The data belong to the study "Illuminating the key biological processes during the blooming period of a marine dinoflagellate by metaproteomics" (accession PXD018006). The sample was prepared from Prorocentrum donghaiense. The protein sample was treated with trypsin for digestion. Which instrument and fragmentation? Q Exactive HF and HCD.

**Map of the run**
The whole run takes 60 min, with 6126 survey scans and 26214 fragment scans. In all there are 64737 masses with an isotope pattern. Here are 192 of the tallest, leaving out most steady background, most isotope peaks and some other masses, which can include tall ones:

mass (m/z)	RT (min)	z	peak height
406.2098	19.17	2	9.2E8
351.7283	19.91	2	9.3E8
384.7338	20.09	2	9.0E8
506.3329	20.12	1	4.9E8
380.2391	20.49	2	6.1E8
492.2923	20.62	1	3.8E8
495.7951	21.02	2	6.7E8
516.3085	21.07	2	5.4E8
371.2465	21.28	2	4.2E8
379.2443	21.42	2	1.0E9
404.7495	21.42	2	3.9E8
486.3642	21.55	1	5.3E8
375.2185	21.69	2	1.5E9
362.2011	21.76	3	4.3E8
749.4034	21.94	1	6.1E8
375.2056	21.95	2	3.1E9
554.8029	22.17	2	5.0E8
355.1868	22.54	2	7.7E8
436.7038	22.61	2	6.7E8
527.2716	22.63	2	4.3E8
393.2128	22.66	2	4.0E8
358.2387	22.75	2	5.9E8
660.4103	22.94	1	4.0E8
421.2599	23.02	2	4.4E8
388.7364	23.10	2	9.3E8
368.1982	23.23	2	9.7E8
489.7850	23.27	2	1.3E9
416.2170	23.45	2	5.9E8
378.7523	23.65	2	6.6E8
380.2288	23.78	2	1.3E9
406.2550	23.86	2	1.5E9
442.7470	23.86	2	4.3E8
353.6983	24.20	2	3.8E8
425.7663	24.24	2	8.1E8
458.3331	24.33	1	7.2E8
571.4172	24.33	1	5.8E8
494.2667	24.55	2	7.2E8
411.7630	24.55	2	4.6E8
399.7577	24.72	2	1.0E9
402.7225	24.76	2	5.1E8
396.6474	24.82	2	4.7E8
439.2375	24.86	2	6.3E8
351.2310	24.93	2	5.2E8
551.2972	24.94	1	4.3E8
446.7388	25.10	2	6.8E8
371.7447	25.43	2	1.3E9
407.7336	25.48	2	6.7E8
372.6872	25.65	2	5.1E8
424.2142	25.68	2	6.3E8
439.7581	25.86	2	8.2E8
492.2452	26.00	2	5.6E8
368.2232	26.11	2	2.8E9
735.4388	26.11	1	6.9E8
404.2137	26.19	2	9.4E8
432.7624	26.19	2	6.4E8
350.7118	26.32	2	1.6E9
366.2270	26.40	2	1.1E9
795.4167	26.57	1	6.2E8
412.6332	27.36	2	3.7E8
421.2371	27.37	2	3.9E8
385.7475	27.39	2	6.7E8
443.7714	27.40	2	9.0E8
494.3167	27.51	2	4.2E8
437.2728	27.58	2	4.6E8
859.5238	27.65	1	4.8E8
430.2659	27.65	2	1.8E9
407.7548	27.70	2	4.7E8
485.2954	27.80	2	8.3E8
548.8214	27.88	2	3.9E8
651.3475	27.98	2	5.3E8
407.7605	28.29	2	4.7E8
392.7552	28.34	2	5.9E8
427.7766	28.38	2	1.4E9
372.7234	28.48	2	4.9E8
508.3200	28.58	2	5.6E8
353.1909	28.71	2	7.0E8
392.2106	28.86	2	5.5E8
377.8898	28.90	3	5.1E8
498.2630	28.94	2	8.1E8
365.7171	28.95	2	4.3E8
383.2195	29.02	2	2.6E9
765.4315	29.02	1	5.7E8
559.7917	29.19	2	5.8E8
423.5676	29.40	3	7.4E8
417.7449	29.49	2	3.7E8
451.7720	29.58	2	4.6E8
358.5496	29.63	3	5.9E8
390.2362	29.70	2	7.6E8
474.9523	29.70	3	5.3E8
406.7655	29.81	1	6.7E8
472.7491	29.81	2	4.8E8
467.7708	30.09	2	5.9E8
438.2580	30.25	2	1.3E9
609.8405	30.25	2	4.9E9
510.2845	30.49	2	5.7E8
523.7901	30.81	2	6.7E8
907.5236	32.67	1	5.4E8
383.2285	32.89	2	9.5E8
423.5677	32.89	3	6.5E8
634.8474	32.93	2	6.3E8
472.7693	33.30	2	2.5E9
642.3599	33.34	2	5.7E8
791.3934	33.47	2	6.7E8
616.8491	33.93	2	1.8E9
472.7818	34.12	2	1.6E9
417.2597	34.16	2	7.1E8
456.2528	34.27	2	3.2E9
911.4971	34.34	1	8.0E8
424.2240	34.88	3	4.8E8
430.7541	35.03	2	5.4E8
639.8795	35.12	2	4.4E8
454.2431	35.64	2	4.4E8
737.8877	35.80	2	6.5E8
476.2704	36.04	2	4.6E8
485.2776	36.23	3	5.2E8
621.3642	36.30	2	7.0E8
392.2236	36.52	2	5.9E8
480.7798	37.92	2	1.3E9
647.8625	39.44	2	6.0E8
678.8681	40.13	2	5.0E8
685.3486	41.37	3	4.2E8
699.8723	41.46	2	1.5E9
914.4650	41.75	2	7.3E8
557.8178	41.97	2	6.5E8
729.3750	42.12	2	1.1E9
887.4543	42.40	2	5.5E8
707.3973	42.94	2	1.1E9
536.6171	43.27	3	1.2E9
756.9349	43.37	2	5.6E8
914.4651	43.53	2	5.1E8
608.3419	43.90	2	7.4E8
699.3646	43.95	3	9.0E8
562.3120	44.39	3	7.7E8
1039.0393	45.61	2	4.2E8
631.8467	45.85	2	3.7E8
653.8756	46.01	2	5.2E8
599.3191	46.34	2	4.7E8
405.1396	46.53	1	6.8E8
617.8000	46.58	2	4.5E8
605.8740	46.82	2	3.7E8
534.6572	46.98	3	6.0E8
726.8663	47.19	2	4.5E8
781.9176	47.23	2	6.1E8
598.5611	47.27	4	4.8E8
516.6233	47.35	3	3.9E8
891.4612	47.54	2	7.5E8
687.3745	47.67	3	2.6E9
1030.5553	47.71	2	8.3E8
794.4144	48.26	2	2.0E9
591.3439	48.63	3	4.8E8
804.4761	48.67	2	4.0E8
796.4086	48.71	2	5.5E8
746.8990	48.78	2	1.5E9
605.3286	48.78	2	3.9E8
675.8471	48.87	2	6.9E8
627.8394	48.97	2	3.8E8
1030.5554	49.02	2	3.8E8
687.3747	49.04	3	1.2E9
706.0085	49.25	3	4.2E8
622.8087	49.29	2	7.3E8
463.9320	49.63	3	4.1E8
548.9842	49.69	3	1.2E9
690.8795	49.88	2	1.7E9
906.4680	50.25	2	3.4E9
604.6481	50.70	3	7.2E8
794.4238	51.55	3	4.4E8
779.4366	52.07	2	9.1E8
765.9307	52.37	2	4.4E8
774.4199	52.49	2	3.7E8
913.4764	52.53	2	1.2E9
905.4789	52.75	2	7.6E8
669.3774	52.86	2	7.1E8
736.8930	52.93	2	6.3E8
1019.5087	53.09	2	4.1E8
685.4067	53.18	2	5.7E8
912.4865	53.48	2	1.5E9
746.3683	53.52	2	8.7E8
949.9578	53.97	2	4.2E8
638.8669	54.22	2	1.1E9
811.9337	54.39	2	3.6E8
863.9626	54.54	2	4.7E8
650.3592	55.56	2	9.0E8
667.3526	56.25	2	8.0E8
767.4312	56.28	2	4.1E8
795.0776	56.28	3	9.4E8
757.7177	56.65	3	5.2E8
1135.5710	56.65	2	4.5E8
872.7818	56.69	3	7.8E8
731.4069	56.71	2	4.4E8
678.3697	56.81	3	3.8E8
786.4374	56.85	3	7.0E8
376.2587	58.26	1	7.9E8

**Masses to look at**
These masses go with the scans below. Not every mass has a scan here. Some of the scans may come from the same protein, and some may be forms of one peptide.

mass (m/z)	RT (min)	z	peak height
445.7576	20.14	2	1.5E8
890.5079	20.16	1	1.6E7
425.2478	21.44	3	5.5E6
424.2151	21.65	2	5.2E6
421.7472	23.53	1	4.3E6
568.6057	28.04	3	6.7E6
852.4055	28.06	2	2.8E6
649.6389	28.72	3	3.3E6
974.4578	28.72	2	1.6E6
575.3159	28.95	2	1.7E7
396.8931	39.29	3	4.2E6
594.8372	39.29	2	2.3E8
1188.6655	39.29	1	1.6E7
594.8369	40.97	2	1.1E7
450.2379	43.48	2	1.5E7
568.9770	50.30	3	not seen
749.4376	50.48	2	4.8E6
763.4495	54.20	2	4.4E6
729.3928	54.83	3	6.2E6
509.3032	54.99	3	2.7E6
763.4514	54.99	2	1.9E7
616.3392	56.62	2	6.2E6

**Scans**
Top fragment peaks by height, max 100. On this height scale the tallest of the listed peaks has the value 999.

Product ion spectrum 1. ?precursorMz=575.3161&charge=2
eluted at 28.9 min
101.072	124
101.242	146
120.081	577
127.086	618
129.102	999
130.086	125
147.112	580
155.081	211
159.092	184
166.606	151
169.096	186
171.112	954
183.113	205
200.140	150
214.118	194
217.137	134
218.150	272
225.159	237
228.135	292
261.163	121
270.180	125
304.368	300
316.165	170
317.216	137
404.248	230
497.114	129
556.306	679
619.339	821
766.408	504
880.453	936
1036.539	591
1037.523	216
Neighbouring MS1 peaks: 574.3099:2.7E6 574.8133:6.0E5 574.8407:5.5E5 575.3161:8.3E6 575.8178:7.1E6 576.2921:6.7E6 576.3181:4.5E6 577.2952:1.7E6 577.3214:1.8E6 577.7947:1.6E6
Best match: IGVNFSQSVAK, probability 0.99
Protein: Peptidyl-prolyl cis-trans isomerase (PCOR1329_LOCUS13614, A0ABN9QNX2, Prorocentrum cordatum)
Annotation: y1 at 147.112; y2 at 218.150; y3 at 317.216; y4 at 404.248; y6 at 619.339; y7 at 766.408; y8 at 880.453; y10 at 1036.539; b2 at 171.112; b3 at 270.180; y1-H2O at 129.102; y1-NH3 at 130.086; y2-H2O at 200.140; internal-VN at 214.118; immonium Q at 101.072; immonium F at 120.081

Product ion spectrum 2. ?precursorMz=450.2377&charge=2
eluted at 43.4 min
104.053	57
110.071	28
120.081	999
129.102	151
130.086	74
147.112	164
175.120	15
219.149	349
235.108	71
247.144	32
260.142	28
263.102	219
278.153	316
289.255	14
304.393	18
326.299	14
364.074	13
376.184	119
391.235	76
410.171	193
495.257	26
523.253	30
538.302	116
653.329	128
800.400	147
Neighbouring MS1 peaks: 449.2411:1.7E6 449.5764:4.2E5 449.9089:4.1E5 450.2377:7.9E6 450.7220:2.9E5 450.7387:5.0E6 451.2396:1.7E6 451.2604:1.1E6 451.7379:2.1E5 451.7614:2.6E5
Best match: VFDFIMK, probability 0.99
Protein: Ketoreductase domain-containing protein (PCOR1329_LOCUS32257, A0ABN9SSN6, Prorocentrum cordatum)
Annotation: y1 at 147.112; y2 at 278.153; y3 at 391.235; y4 at 538.302; y5 at 653.329; y6 at 800.400; b2 at 247.144; y1-H2O at 129.102; y1-NH3 at 130.086; y2-H2O at 260.142; a2 at 219.149; internal-FD-CO at 235.108; internal-FD at 263.102; internal-DFI at 376.184; internal-FDF at 410.171; internal-FDFI at 523.253; immonium M at 104.053; immonium F at 120.081

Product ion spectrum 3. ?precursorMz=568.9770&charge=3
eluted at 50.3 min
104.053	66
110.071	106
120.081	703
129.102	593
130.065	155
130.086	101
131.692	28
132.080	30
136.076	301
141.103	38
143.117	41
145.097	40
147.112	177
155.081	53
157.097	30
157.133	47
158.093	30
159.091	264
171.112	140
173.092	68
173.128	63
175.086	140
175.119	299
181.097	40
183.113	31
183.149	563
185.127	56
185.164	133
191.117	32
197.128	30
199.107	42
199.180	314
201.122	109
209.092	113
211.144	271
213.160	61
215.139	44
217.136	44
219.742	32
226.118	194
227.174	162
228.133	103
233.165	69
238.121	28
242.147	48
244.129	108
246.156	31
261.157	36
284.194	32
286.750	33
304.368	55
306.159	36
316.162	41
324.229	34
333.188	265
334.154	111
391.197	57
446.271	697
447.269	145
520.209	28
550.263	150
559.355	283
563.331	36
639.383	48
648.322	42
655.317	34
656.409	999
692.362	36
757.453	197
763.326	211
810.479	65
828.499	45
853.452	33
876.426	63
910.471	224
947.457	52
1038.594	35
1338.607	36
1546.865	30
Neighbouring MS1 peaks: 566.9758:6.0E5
Best match: DKFWADLATPILSAR via the M+1 peak, probability 0.99
Protein: NudC domain-containing protein 1 (PCOR1329_LOCUS26098, A0ABN9S3A3, Prorocentrum cordatum)
Annotation: y1 at 175.119; y2 at 246.156; y3 at 333.188; y4 at 446.271; y5 at 559.355; y6 at 656.409; y7 at 757.453; y8 at 828.499; b2 at 244.129; b3 at 391.197; b7 at 876.426; b8 at 947.457; y1-NH3 at 158.093; y3-NH3 at 316.162; y6-NH3 at 639.383; y8-H2O at 810.479; y10-H2O at 1038.594; b2-H2O at 226.118; internal-AT-CO at 145.097; internal-AT-H2O at 155.081; internal-LA-CO at 157.133; internal-TP-CO at 171.112; internal-AT at 173.092; internal-LS-CO at 173.128; internal-TP-H2O at 181.097; internal-LS-H2O at 183.113; internal-PI-CO at 183.149; internal-LA at 185.127; internal-TP at 199.107; internal-IL-CO at 199.180; internal-LS at 201.122; internal-PI at 211.144; internal-IL at 227.174; internal-FW-CO at 306.159; internal-PIL at 324.229; internal-FW at 334.154; immonium F at 120.081; immonium W at 159.091

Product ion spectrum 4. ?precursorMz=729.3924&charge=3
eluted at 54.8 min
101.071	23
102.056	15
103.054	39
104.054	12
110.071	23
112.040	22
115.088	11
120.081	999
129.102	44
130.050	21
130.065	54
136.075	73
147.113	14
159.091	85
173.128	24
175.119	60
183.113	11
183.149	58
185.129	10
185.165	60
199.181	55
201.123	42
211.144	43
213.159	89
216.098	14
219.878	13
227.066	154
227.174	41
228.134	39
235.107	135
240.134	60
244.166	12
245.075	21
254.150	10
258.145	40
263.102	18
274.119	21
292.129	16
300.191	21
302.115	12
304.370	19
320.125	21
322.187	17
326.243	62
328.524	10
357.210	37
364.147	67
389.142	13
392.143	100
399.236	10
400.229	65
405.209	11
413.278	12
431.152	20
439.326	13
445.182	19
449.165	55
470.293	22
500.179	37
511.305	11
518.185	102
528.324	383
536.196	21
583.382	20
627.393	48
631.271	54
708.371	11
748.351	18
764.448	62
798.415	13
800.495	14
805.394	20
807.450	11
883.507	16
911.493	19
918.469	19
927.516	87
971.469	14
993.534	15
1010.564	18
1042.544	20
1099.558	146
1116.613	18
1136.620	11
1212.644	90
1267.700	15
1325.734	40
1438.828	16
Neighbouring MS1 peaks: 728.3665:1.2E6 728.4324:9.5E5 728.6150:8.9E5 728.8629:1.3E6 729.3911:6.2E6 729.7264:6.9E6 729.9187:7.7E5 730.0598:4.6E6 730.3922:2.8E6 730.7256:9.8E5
Best match: [Acetyl]-SDFGSLVLLIGDYHVPQRK, probability 0.99
Protein: Vacuolar protein sorting-associated protein 29 (PCOR1329_LOCUS26210, A0ABN9S4X0, Prorocentrum cordatum)
Annotation: y1 at 147.113; y4 at 528.324; y5 at 627.393; y6 at 764.448; y7 at 927.516; y8 at 1042.544; y9 at 1099.558; y10 at 1212.644; y11 at 1325.734; y12 at 1438.828; b1 at 130.050; b2 at 245.075; b3 at 392.143; b4 at 449.165; b5 at 536.196; b7 at 748.351; y1-H2O at 129.102; y4-NH3 at 511.305; b2-H2O at 227.066; b4-H2O at 431.152; b5-H2O at 518.185; b6-H2O at 631.271; a1 at 102.056; a3 at 364.147; internal-SL-CO at 173.128; internal-SL-H2O at 183.113; internal-LV-CO at 185.165; internal-LL-CO at 199.181; internal-SL at 201.123; internal-LV at 213.159; internal-LL at 227.174; internal-DF-CO at 235.107; internal-GSL-H2O at 240.134; internal-GSL at 258.145; internal-DF at 263.102; internal-FGS-H2O at 274.119; internal-FGS at 292.129; internal-SLV at 300.191; internal-DFG at 320.125; internal-LVL at 326.243; internal-GSLV at 357.210; internal-SLVL at 413.278; internal-LVLL at 439.326; immonium Q at 101.071; immonium H at 110.071; immonium F at 120.081; immonium Y at 136.075

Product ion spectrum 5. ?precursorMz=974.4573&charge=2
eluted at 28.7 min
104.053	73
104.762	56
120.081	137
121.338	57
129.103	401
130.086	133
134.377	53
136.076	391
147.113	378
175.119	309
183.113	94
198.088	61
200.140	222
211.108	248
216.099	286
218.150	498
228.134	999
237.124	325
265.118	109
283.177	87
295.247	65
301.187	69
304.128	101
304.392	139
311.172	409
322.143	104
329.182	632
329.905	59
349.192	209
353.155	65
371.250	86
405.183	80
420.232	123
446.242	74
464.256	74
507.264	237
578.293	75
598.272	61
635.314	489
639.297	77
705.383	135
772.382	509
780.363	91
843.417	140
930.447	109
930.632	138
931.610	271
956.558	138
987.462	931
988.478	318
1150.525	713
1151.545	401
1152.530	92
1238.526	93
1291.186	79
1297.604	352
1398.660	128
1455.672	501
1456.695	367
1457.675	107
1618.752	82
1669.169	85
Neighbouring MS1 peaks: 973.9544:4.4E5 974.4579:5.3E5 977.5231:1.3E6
Best match: LNTYGTFYGSAHGASAMAK via the M+1 peak, probability 0.99
Protein: Ketoreductase domain-containing protein (PCOR1329_LOCUS32257, A0ABN9SSN6, Prorocentrum cordatum)
Annotation: y1 at 147.113; y2 at 218.150; y3 at 349.192; y4 at 420.232; y5 at 507.264; y6 at 578.293; y7 at 635.314; y8 at 772.382; y9 at 843.417; y10 at 930.447; y11 at 987.462; y12 at 1150.525; y13 at 1297.604; y14 at 1398.660; y15 at 1455.672; y16 at 1618.752; b2 at 228.134; b3 at 329.182; y1-H2O at 129.103; y1-NH3 at 130.086; b2-NH3 at 211.108; b3-H2O at 311.172; b7-NH3 at 780.363; a2 at 200.140; a3 at 301.187; internal-NT-H2O at 198.088; internal-NT at 216.099; internal-TY-CO at 237.124; internal-TY at 265.118; internal-TYG-H2O at 304.128; internal-TYG at 322.143; internal-GSAH at 353.155; immonium M at 104.053; immonium F at 120.081; immonium Y at 136.076

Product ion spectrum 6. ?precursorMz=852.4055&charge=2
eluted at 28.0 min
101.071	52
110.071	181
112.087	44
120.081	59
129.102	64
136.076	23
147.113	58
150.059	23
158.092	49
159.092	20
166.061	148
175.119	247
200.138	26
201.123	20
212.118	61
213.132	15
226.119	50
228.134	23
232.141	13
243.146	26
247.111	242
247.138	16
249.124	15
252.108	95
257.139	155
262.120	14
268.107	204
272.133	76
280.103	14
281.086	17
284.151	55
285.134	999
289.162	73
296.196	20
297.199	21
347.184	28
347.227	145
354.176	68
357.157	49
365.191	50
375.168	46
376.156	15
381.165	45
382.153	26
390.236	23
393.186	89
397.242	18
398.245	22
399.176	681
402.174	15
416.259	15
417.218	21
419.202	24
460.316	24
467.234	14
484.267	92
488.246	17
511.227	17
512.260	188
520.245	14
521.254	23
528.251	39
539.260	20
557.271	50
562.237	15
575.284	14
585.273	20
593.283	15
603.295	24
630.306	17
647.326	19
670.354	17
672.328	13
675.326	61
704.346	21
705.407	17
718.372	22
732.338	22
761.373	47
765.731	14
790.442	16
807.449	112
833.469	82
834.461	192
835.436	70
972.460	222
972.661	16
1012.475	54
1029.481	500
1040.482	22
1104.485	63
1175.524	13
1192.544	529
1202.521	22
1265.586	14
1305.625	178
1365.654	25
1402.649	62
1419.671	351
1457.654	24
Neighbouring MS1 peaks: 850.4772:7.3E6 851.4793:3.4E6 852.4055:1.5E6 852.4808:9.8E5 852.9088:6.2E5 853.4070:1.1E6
Best match: FHNIYGPNGTWQGGR, probability 0.99
Protein: NAD-dependent epimerase/dehydratase domain-containing protein (PCOR1329_LOCUS72730, A0ABN9X263, Prorocentrum cordatum)
Annotation: y1 at 175.119; y2 at 232.141; y3 at 289.162; y4 at 417.218; y5 at 603.295; y6 at 704.346; y7 at 761.373; y9 at 972.460; y10 at 1029.481; y11 at 1192.544; y12 at 1305.625; y13 at 1419.671; b2 at 285.134; b3 at 399.176; b4 at 512.260; b5 at 675.326; b6 at 732.338; y1-NH3 at 158.092; y3-NH3 at 272.133; y11-NH3 at 1175.524; y13-NH3 at 1402.649; b3-H2O at 381.165; b3-NH3 at 382.153; a2 at 257.139; a4 at 484.267; a5 at 647.326; internal-NI-CO at 200.138; internal-NI at 228.134; internal-HN at 252.108; internal-HNI at 365.191; internal-HNIY at 528.251; immonium Q at 101.071; immonium H at 110.071; immonium R-NH3 at 112.087; immonium F at 120.081; immonium Y at 136.076; immonium W at 159.092

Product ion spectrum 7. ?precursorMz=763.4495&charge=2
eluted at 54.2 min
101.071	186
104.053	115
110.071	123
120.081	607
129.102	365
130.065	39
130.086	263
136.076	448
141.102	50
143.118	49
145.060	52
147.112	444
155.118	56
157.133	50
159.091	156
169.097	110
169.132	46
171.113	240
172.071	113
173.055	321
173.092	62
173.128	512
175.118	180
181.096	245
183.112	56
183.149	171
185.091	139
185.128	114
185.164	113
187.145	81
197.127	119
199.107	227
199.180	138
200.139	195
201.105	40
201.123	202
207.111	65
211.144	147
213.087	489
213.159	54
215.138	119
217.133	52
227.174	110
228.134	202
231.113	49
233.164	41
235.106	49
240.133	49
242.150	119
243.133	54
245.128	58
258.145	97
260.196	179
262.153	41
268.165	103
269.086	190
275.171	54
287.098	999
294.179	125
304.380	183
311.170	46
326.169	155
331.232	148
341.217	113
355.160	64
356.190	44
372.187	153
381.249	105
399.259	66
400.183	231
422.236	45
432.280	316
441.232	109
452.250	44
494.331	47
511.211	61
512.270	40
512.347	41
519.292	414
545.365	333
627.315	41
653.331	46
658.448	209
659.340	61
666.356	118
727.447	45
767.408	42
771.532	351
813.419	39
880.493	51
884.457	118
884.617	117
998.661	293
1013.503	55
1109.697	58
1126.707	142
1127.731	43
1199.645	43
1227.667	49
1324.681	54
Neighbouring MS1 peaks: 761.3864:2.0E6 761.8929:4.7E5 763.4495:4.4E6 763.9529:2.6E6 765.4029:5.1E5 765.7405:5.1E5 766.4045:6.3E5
Best match: N[Deamidated]GNLQNLLILTAIK, probability 0.80 or NGN[Deamidated]LQNLLILTAIK, probability 0.15
The site of the modification is ambiguous.
Protein: Coatomer subunit epsilon (PCOR1329_LOCUS44453, A0ABN9U2N1, Prorocentrum cordatum)
Annotation, assuming the first: y1 at 147.112; y2 at 260.196; y3 at 331.232; y4 at 432.280; y5 at 545.365; y6 at 658.448; y7 at 771.532; y8 at 884.617; y9 at 998.661; y10 at 1126.707; b2 at 173.055; b3 at 287.098; b4 at 400.183; y1-H2O at 129.102; y1-NH3 at 130.086; y10-NH3 at 1109.697; b3-H2O at 269.086; b5-NH3 at 511.211; a2 at 145.060; a4 at 372.187; internal-NLL at 341.217; internal-NLQ at 356.190; internal-ILTA at 399.259; immonium Q at 101.071

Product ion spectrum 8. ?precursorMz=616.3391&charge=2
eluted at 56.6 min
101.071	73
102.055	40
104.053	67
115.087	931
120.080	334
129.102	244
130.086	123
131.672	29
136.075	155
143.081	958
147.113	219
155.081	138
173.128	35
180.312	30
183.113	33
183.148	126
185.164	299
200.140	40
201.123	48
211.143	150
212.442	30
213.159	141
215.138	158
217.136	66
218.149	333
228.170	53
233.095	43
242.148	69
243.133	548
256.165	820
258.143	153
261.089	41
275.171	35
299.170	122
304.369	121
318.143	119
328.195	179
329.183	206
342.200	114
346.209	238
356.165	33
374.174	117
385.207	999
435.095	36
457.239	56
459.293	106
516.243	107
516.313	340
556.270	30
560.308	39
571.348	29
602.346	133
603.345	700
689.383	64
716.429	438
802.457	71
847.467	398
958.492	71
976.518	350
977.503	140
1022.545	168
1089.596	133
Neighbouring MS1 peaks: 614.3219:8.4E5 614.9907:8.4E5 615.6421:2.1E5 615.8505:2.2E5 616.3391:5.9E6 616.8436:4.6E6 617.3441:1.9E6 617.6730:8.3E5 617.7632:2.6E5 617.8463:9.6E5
Best match: [Carbamyl]-VIEMLSGLQAK, probability 0.90
Protein: Uncharacterized protein (PCOR1329_LOCUS20054, A0ABN9RG54, Prorocentrum cordatum)
Annotation: y1 at 147.113; y2 at 218.149; y3 at 346.209; y4 at 459.293; y5 at 516.313; y6 at 603.345; y7 at 716.429; y8 at 847.467; y9 at 976.518; y10 at 1089.596; b1 at 143.081; b2 at 256.165; b3 at 385.207; b4 at 516.243; y1-H2O at 129.102; y1-NH3 at 130.086; y2-H2O at 200.140; y2-NH3 at 201.123; y3-H2O at 328.195; y3-NH3 at 329.183; y9-H2O at 958.492; a1 at 115.087; a2 at 228.170; internal-IE-CO at 215.138; internal-EM-CO at 233.095; internal-LQ at 242.148; internal-IE at 243.133; internal-LSG at 258.143; internal-EM at 261.089; internal-GLQ at 299.170; internal-IEM-H2O at 356.165; internal-IEM at 374.174; immonium Q at 101.071; immonium E at 102.055; immonium M at 104.053

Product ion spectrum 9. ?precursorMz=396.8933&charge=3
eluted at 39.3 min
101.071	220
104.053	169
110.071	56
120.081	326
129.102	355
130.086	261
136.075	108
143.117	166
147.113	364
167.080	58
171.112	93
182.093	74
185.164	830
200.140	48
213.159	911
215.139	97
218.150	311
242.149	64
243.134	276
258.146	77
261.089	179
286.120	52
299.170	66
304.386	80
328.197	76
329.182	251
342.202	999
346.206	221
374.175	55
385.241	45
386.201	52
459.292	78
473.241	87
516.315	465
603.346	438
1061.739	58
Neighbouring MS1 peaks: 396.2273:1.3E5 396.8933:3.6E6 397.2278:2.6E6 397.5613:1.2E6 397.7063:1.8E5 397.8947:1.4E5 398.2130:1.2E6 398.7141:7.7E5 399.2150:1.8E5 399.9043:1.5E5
Relative to scan 8, this peptide measures about 43.01 Da lighter. The peaks in common include that scan's y1, y2, y3, y4, y5 and y6. Moved by the same mass: scan 8's b2 to 213.159, b3 to 342.202, b4 to 473.241.
Best match: VIEMLSGLQAK, probability 0.99
Protein: Uncharacterized protein (PCOR1329_LOCUS20054, A0ABN9RG54, Prorocentrum cordatum)
Annotation: y1 at 147.113; y2 at 218.150; y3 at 346.206; y4 at 459.292; y5 at 516.315; y6 at 603.346; b2 at 213.159; b3 at 342.202; b4 at 473.241; y1-H2O at 129.102; y1-NH3 at 130.086; y2-H2O at 200.140; y3-H2O at 328.197; y3-NH3 at 329.182; a2 at 185.164; internal-GL-CO at 143.117; internal-GL at 171.112; internal-IE-CO at 215.139; internal-LQ at 242.149; internal-IE at 243.134; internal-LSG at 258.146; internal-EM at 261.089; internal-GLQ at 299.170; internal-IEM at 374.175; internal-SGLQ at 386.201; immonium Q at 101.071; immonium M at 104.053

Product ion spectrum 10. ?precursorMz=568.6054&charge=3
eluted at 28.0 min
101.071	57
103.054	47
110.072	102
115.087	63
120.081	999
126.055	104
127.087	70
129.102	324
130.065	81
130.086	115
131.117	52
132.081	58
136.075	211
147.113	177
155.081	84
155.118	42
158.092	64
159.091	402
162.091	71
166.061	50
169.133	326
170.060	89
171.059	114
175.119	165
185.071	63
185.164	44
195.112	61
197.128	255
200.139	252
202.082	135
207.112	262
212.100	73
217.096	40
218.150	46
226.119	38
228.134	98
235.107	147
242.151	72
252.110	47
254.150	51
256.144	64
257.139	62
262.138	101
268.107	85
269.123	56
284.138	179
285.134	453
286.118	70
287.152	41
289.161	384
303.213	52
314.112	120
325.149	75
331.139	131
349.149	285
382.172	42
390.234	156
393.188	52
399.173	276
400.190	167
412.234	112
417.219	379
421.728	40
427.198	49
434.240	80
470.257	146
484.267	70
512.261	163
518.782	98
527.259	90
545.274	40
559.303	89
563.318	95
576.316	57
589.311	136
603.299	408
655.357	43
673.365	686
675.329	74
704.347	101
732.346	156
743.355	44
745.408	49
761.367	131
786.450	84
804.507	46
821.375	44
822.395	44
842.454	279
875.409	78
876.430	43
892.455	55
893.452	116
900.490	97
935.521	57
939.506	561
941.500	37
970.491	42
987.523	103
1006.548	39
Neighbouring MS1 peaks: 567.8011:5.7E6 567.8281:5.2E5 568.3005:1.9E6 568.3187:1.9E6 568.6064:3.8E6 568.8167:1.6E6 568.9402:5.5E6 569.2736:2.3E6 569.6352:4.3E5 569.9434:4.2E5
Same neutral mass as scan 6, at another charge and at about the same time. The peaks in common include scan 6's b5, b6, y1, y3, y4, y5, y6 and y7.
Best match: FHNIYGPNGTWQGGR, probability 0.99
Protein: NAD-dependent epimerase/dehydratase domain-containing protein (PCOR1329_LOCUS72730, A0ABN9X263, Prorocentrum cordatum)
Annotation: y1 at 175.119; y3 at 289.161; y4 at 417.219; y5 at 603.299; y6 at 704.347; y7 at 761.367; y8 at 875.409; b2 at 285.134; b3 at 399.173; b4 at 512.261; b5 at 675.329; b6 at 732.346; y1-NH3 at 158.092; y4-NH3 at 400.190; y7-H2O at 743.355; a2 at 257.139; a4 at 484.267; internal-GPN at 269.123; immonium Q at 101.071; immonium H at 110.072; immonium F at 120.081; immonium Y at 136.075; immonium W at 159.091

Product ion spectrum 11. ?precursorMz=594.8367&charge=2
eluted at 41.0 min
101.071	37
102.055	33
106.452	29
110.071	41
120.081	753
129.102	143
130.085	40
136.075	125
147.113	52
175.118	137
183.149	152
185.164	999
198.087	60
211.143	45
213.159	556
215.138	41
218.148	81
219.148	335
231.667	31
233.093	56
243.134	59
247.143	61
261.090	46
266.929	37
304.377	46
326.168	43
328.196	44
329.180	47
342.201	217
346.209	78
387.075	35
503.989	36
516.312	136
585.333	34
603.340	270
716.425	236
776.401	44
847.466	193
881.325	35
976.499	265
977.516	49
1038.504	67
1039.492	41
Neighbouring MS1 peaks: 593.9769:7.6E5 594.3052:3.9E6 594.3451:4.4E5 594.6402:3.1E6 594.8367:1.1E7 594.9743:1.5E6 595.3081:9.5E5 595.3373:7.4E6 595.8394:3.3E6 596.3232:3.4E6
The same neutral mass as scan 9, at another charge, but 2 min later. Recurring here: that scan's b2, b3, y1, y2, y3, y5 and y6.
Best match: VIEMLSGLQAK, probability 0.99
Protein: Uncharacterized protein (PCOR1329_LOCUS20054, A0ABN9RG54, Prorocentrum cordatum)
Annotation: y1 at 147.113; y2 at 218.148; y3 at 346.209; y5 at 516.312; y6 at 603.340; y7 at 716.425; y8 at 847.466; y9 at 976.499; b2 at 213.159; b3 at 342.201; y1-H2O at 129.102; y1-NH3 at 130.085; y3-H2O at 328.196; y3-NH3 at 329.180; y6-H2O at 585.333; a2 at 185.164; internal-IE-CO at 215.138; internal-EM-CO at 233.093; internal-IE at 243.134; internal-EM at 261.090; immonium Q at 101.071; immonium E at 102.055

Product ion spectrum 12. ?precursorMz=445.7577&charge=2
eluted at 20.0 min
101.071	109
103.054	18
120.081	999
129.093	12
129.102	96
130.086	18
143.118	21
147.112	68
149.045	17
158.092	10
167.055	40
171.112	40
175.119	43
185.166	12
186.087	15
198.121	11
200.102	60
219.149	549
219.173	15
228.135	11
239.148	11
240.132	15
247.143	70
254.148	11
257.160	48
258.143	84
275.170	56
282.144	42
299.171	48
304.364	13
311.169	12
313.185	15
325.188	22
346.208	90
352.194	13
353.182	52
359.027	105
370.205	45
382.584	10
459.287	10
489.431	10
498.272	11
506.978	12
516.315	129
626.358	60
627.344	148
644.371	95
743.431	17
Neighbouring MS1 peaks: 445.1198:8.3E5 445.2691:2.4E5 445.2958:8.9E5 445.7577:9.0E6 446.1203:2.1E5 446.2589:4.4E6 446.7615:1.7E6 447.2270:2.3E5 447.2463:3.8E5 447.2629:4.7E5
Best match: FVQGLAQK, probability 0.99
Protein: Uncharacterized protein (PCOR1329_LOCUS20054, A0ABN9RG54, Prorocentrum cordatum)
Annotation: y1 at 147.112; y2 at 275.170; y3 at 346.208; y4 at 459.287; y5 at 516.315; y6 at 644.371; y7 at 743.431; b2 at 247.143; y1-H2O at 129.102; y1-NH3 at 130.086; y2-H2O at 257.160; y2-NH3 at 258.143; y6-NH3 at 627.344; a2 at 219.149; internal-GL-CO at 143.118; internal-QG-CO at 158.092; internal-GL at 171.112; internal-QG at 186.087; internal-AQ at 200.102; internal-VQ at 228.135; internal-QGL at 299.171; internal-LAQ at 313.185; internal-QGLA at 370.205; immonium Q at 101.071; immonium F at 120.081

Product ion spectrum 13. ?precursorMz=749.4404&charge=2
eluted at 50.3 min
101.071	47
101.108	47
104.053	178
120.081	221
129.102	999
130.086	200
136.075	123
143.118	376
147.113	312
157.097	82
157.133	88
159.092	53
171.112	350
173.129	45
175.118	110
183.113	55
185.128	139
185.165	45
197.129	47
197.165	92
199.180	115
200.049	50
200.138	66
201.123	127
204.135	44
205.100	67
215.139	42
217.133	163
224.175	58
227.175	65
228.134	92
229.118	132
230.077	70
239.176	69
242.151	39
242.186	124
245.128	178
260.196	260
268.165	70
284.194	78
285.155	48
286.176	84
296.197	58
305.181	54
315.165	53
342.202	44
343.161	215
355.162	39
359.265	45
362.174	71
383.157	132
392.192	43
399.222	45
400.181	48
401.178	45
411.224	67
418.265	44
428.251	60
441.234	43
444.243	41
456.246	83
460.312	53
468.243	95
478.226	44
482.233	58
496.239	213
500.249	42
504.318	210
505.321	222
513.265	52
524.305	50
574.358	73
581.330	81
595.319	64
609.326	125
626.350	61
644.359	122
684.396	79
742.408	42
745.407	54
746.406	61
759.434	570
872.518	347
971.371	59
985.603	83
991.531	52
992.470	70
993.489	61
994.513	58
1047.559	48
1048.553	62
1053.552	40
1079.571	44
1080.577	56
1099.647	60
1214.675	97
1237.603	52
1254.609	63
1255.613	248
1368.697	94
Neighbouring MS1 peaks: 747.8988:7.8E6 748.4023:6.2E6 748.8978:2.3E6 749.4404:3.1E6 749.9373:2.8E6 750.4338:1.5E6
Best match: GILDNLIGQNTVLK, probability 0.90
Protein: Reverse transcriptase domain-containing protein (PCOR1329_LOCUS39371, A0ABN9TII4, Prorocentrum cordatum)
Annotation: y1 at 147.113; y2 at 260.196; y3 at 359.265; y4 at 460.312; y5 at 574.358; y7 at 759.434; y8 at 872.518; y9 at 985.603; y10 at 1099.647; y11 at 1214.675; b2 at 171.112; b3 at 284.194; b4 at 399.222; b5 at 513.265; b6 at 626.350; y1-H2O at 129.102; y1-NH3 at 130.086; y2-H2O at 242.186; y6-H2O at 684.396; y7-NH3 at 742.408; y8-NH3^2+ at 428.251; b5-NH3 at 496.239; b6-NH3 at 609.326; a2 at 143.118; internal-NTV at 315.165; internal-ILD at 342.202; internal-LDN at 343.161; internal-GQNT at 401.178; internal-ILDN at 456.246; immonium Q at 101.071; immonium K at 101.108

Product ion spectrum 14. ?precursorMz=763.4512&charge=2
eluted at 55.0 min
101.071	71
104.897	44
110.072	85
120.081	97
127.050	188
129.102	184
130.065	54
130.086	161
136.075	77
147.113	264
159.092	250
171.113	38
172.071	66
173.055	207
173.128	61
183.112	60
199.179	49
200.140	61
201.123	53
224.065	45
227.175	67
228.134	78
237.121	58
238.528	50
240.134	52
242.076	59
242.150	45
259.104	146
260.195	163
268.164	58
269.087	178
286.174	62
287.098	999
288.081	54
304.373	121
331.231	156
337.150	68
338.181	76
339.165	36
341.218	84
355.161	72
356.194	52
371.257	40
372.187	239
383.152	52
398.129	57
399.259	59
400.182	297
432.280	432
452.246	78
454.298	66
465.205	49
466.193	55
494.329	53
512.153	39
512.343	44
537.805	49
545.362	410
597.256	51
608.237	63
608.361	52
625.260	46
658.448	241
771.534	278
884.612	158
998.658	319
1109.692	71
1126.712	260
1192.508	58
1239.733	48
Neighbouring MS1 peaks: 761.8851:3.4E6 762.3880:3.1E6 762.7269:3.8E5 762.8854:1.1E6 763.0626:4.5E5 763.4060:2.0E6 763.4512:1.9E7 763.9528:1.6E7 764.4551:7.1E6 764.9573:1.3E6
Best match: N[Deamidated]GNLQNLLILTAIK, probability 0.90 or NGN[Deamidated]LQNLLILTAIK, probability 0.05
The site of the modification is ambiguous.
Protein: Coatomer subunit epsilon (PCOR1329_LOCUS44453, A0ABN9U2N1, Prorocentrum cordatum)
Annotation, assuming the first: y1 at 147.113; y2 at 260.195; y3 at 331.231; y4 at 432.280; y5 at 545.362; y6 at 658.448; y7 at 771.534; y8 at 884.612; y9 at 998.658; y10 at 1126.712; b2 at 173.055; b3 at 287.098; b4 at 400.182; y1-H2O at 129.102; y1-NH3 at 130.086; y10-NH3 at 1109.692; b3-H2O at 269.087; b4-NH3 at 383.152; b6-NH3 at 625.260; a3 at 259.104; a4 at 372.187; internal-GN at 172.071; internal-LL-CO at 199.179; internal-NL-CO at 200.140; internal-LL at 227.175; internal-NL at 228.134; internal-LQ at 242.150; internal-LTA-H2O at 268.164; internal-LTA at 286.174; internal-NLL at 341.218; internal-NLQ at 356.194; internal-ILTA at 399.259; internal-NLLI at 454.298; immonium Q at 101.071

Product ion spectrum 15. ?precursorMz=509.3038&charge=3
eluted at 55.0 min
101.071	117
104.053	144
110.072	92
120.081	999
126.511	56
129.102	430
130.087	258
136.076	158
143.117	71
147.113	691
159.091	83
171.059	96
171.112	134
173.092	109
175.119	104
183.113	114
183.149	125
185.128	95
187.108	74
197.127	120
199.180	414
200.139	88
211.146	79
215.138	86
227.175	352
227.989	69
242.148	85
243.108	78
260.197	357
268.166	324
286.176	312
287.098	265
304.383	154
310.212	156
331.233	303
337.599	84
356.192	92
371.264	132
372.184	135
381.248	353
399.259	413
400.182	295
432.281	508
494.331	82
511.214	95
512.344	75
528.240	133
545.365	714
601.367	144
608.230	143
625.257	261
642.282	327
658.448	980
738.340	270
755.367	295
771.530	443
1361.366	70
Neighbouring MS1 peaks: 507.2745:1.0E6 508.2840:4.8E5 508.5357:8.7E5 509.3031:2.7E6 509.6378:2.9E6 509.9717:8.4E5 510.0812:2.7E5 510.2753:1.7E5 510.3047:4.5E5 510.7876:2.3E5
Same neutral mass as scan 14, at another charge and at about the same time. Shared peaks include that scan's b4, y1, y2, y3, y4, y5, y6 and y7.
Best match: N[Deamidated]GNLQNLLILTAIK, probability 0.80 or NGN[Deamidated]LQNLLILTAIK, probability 0.15
The site of the modification is ambiguous.
Protein: Coatomer subunit epsilon (PCOR1329_LOCUS44453, A0ABN9U2N1, Prorocentrum cordatum)
Annotation, assuming the first: y1 at 147.113; y2 at 260.197; y3 at 331.233; y4 at 432.281; y5 at 545.365; y6 at 658.448; y7 at 771.530; b3 at 287.098; b4 at 400.182; b5 at 528.240; b6 at 642.282; b7 at 755.367; y1-H2O at 129.102; y1-NH3 at 130.087; b5-NH3 at 511.214; b6-NH3 at 625.257; b7-NH3 at 738.340; a4 at 372.184; internal-TA at 173.092; internal-AI at 185.128; internal-LT-H2O at 197.127; internal-LL-CO at 199.180; internal-LT at 215.138; internal-LL at 227.175; internal-LQ at 242.148; internal-QN at 243.108; internal-LTA-H2O at 268.166; internal-LTA at 286.176; internal-NLQ at 356.192; internal-ILTA at 399.259; immonium Q at 101.071

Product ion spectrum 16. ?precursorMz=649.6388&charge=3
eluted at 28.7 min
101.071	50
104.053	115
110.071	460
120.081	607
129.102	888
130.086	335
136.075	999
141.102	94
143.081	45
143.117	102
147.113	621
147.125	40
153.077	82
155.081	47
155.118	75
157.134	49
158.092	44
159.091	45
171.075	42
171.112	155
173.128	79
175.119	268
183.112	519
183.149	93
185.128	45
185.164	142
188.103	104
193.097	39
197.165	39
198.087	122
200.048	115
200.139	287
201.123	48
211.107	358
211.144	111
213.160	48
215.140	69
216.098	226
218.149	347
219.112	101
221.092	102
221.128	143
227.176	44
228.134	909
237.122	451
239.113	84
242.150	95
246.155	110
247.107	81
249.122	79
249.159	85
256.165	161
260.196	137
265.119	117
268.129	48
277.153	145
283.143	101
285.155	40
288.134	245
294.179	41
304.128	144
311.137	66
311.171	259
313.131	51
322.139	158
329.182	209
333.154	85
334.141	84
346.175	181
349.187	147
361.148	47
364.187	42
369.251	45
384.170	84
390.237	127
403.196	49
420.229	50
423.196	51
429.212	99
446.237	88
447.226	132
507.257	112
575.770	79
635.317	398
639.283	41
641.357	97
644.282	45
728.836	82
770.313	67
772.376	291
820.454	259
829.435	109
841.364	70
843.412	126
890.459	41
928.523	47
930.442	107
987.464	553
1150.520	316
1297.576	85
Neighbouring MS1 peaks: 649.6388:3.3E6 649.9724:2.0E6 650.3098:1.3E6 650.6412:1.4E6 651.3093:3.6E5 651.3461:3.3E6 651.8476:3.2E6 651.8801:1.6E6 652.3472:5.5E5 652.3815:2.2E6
Best match: LNTYGTFYGSAHGASAMAK, probability 0.99
Protein: Ketoreductase domain-containing protein (PCOR1329_LOCUS32257, A0ABN9SSN6, Prorocentrum cordatum)
Annotation: y1 at 147.113; y2 at 218.149; y3 at 349.187; y4 at 420.229; y5 at 507.257; y7 at 635.317; y8 at 772.376; y9 at 843.412; y10 at 930.442; y11 at 987.464; y12 at 1150.520; y12^2+ at 575.770; b2 at 228.134; b3 at 329.182; y1-H2O at 129.102; y1-NH3 at 130.086; y2-NH3 at 201.123; y4-NH3 at 403.196; b2-NH3 at 211.107; b3-H2O at 311.171; a2 at 200.139; internal-NT-CO at 188.103; internal-YG-CO at 193.097; internal-NT-H2O at 198.087; internal-NT at 216.098; internal-YG at 221.092; internal-TF-CO at 221.128; internal-TY-CO at 237.122; internal-TY-H2O at 247.107; internal-TF at 249.122; internal-TY at 265.119; internal-FY-CO at 283.143; internal-TYG-H2O at 304.128; internal-FY at 311.137; internal-TYG at 322.139; immonium M at 104.053; immonium H at 110.071; immonium F at 120.081; immonium Y at 136.075

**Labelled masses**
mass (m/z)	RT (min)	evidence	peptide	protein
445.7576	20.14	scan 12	FVQGLAQK	Uncharacterized protein (A0ABN9RG54)
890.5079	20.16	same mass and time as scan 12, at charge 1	FVQGLAQK	Uncharacterized protein (A0ABN9RG54)
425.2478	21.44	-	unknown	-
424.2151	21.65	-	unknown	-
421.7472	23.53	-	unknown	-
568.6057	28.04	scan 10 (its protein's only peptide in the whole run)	FHNIYGPNGTWQGGR	NAD-dependent epimerase/dehydratase domain-containing protein (A0ABN9X263) (rests on one peptide)
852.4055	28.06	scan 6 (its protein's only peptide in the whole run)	FHNIYGPNGTWQGGR	NAD-dependent epimerase/dehydratase domain-containing protein (A0ABN9X263) (rests on one peptide)
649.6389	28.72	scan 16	LNTYGTFYGSAHGASAMAK	Ketoreductase domain-containing protein (A0ABN9SSN6)
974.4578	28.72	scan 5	LNTYGTFYGSAHGASAMAK via the M+1 peak	Ketoreductase domain-containing protein (A0ABN9SSN6)
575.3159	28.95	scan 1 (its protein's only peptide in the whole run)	IGVNFSQSVAK	Peptidyl-prolyl cis-trans isomerase (A0ABN9QNX2) (rests on one peptide)
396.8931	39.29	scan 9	VIEMLSGLQAK	Uncharacterized protein (A0ABN9RG54)
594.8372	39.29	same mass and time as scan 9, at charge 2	VIEMLSGLQAK	Uncharacterized protein (A0ABN9RG54)
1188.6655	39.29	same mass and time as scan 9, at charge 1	VIEMLSGLQAK	Uncharacterized protein (A0ABN9RG54)
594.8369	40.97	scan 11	VIEMLSGLQAK	Uncharacterized protein (A0ABN9RG54)
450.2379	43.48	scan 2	VFDFIMK	Ketoreductase domain-containing protein (A0ABN9SSN6)
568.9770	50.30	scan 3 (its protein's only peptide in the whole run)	DKFWADLATPILSAR via the M+1 peak	NudC domain-containing protein 1 (A0ABN9S3A3) (rests on one peptide)
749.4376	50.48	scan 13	GILDNLIGQNTVLK	Reverse transcriptase domain-containing protein (A0ABN9TII4)
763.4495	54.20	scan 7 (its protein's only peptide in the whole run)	N[Deamidated]GNLQNLLILTAIK (site uncertain)	Coatomer subunit epsilon (A0ABN9U2N1) (rests on one peptide)
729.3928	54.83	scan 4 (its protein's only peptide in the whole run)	[Acetyl]-SDFGSLVLLIGDYHVPQRK	Vacuolar protein sorting-associated protein 29 (A0ABN9S4X0) (rests on one peptide)
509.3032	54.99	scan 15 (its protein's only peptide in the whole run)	N[Deamidated]GNLQNLLILTAIK (site uncertain)	Coatomer subunit epsilon (A0ABN9U2N1) (rests on one peptide)
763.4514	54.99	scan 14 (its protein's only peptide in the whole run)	N[Deamidated]GNLQNLLILTAIK (site uncertain)	Coatomer subunit epsilon (A0ABN9U2N1) (rests on one peptide)
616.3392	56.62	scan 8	[Carbamyl]-VIEMLSGLQAK	Uncharacterized protein (A0ABN9RG54)

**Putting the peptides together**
- Scans 2, 5 and 16: 2 peptides of Ketoreductase domain-containing protein (PCOR1329_LOCUS32257, A0ABN9SSN6, Prorocentrum cordatum). These scans cover residues 106-131 of its 255 residues.
- Scans 8, 9, 11 and 12: 2 peptides of Uncharacterized protein (PCOR1329_LOCUS20054, A0ABN9RG54, Prorocentrum cordatum). These scans cover residues 27-37 and 380-387 of its 688 residues.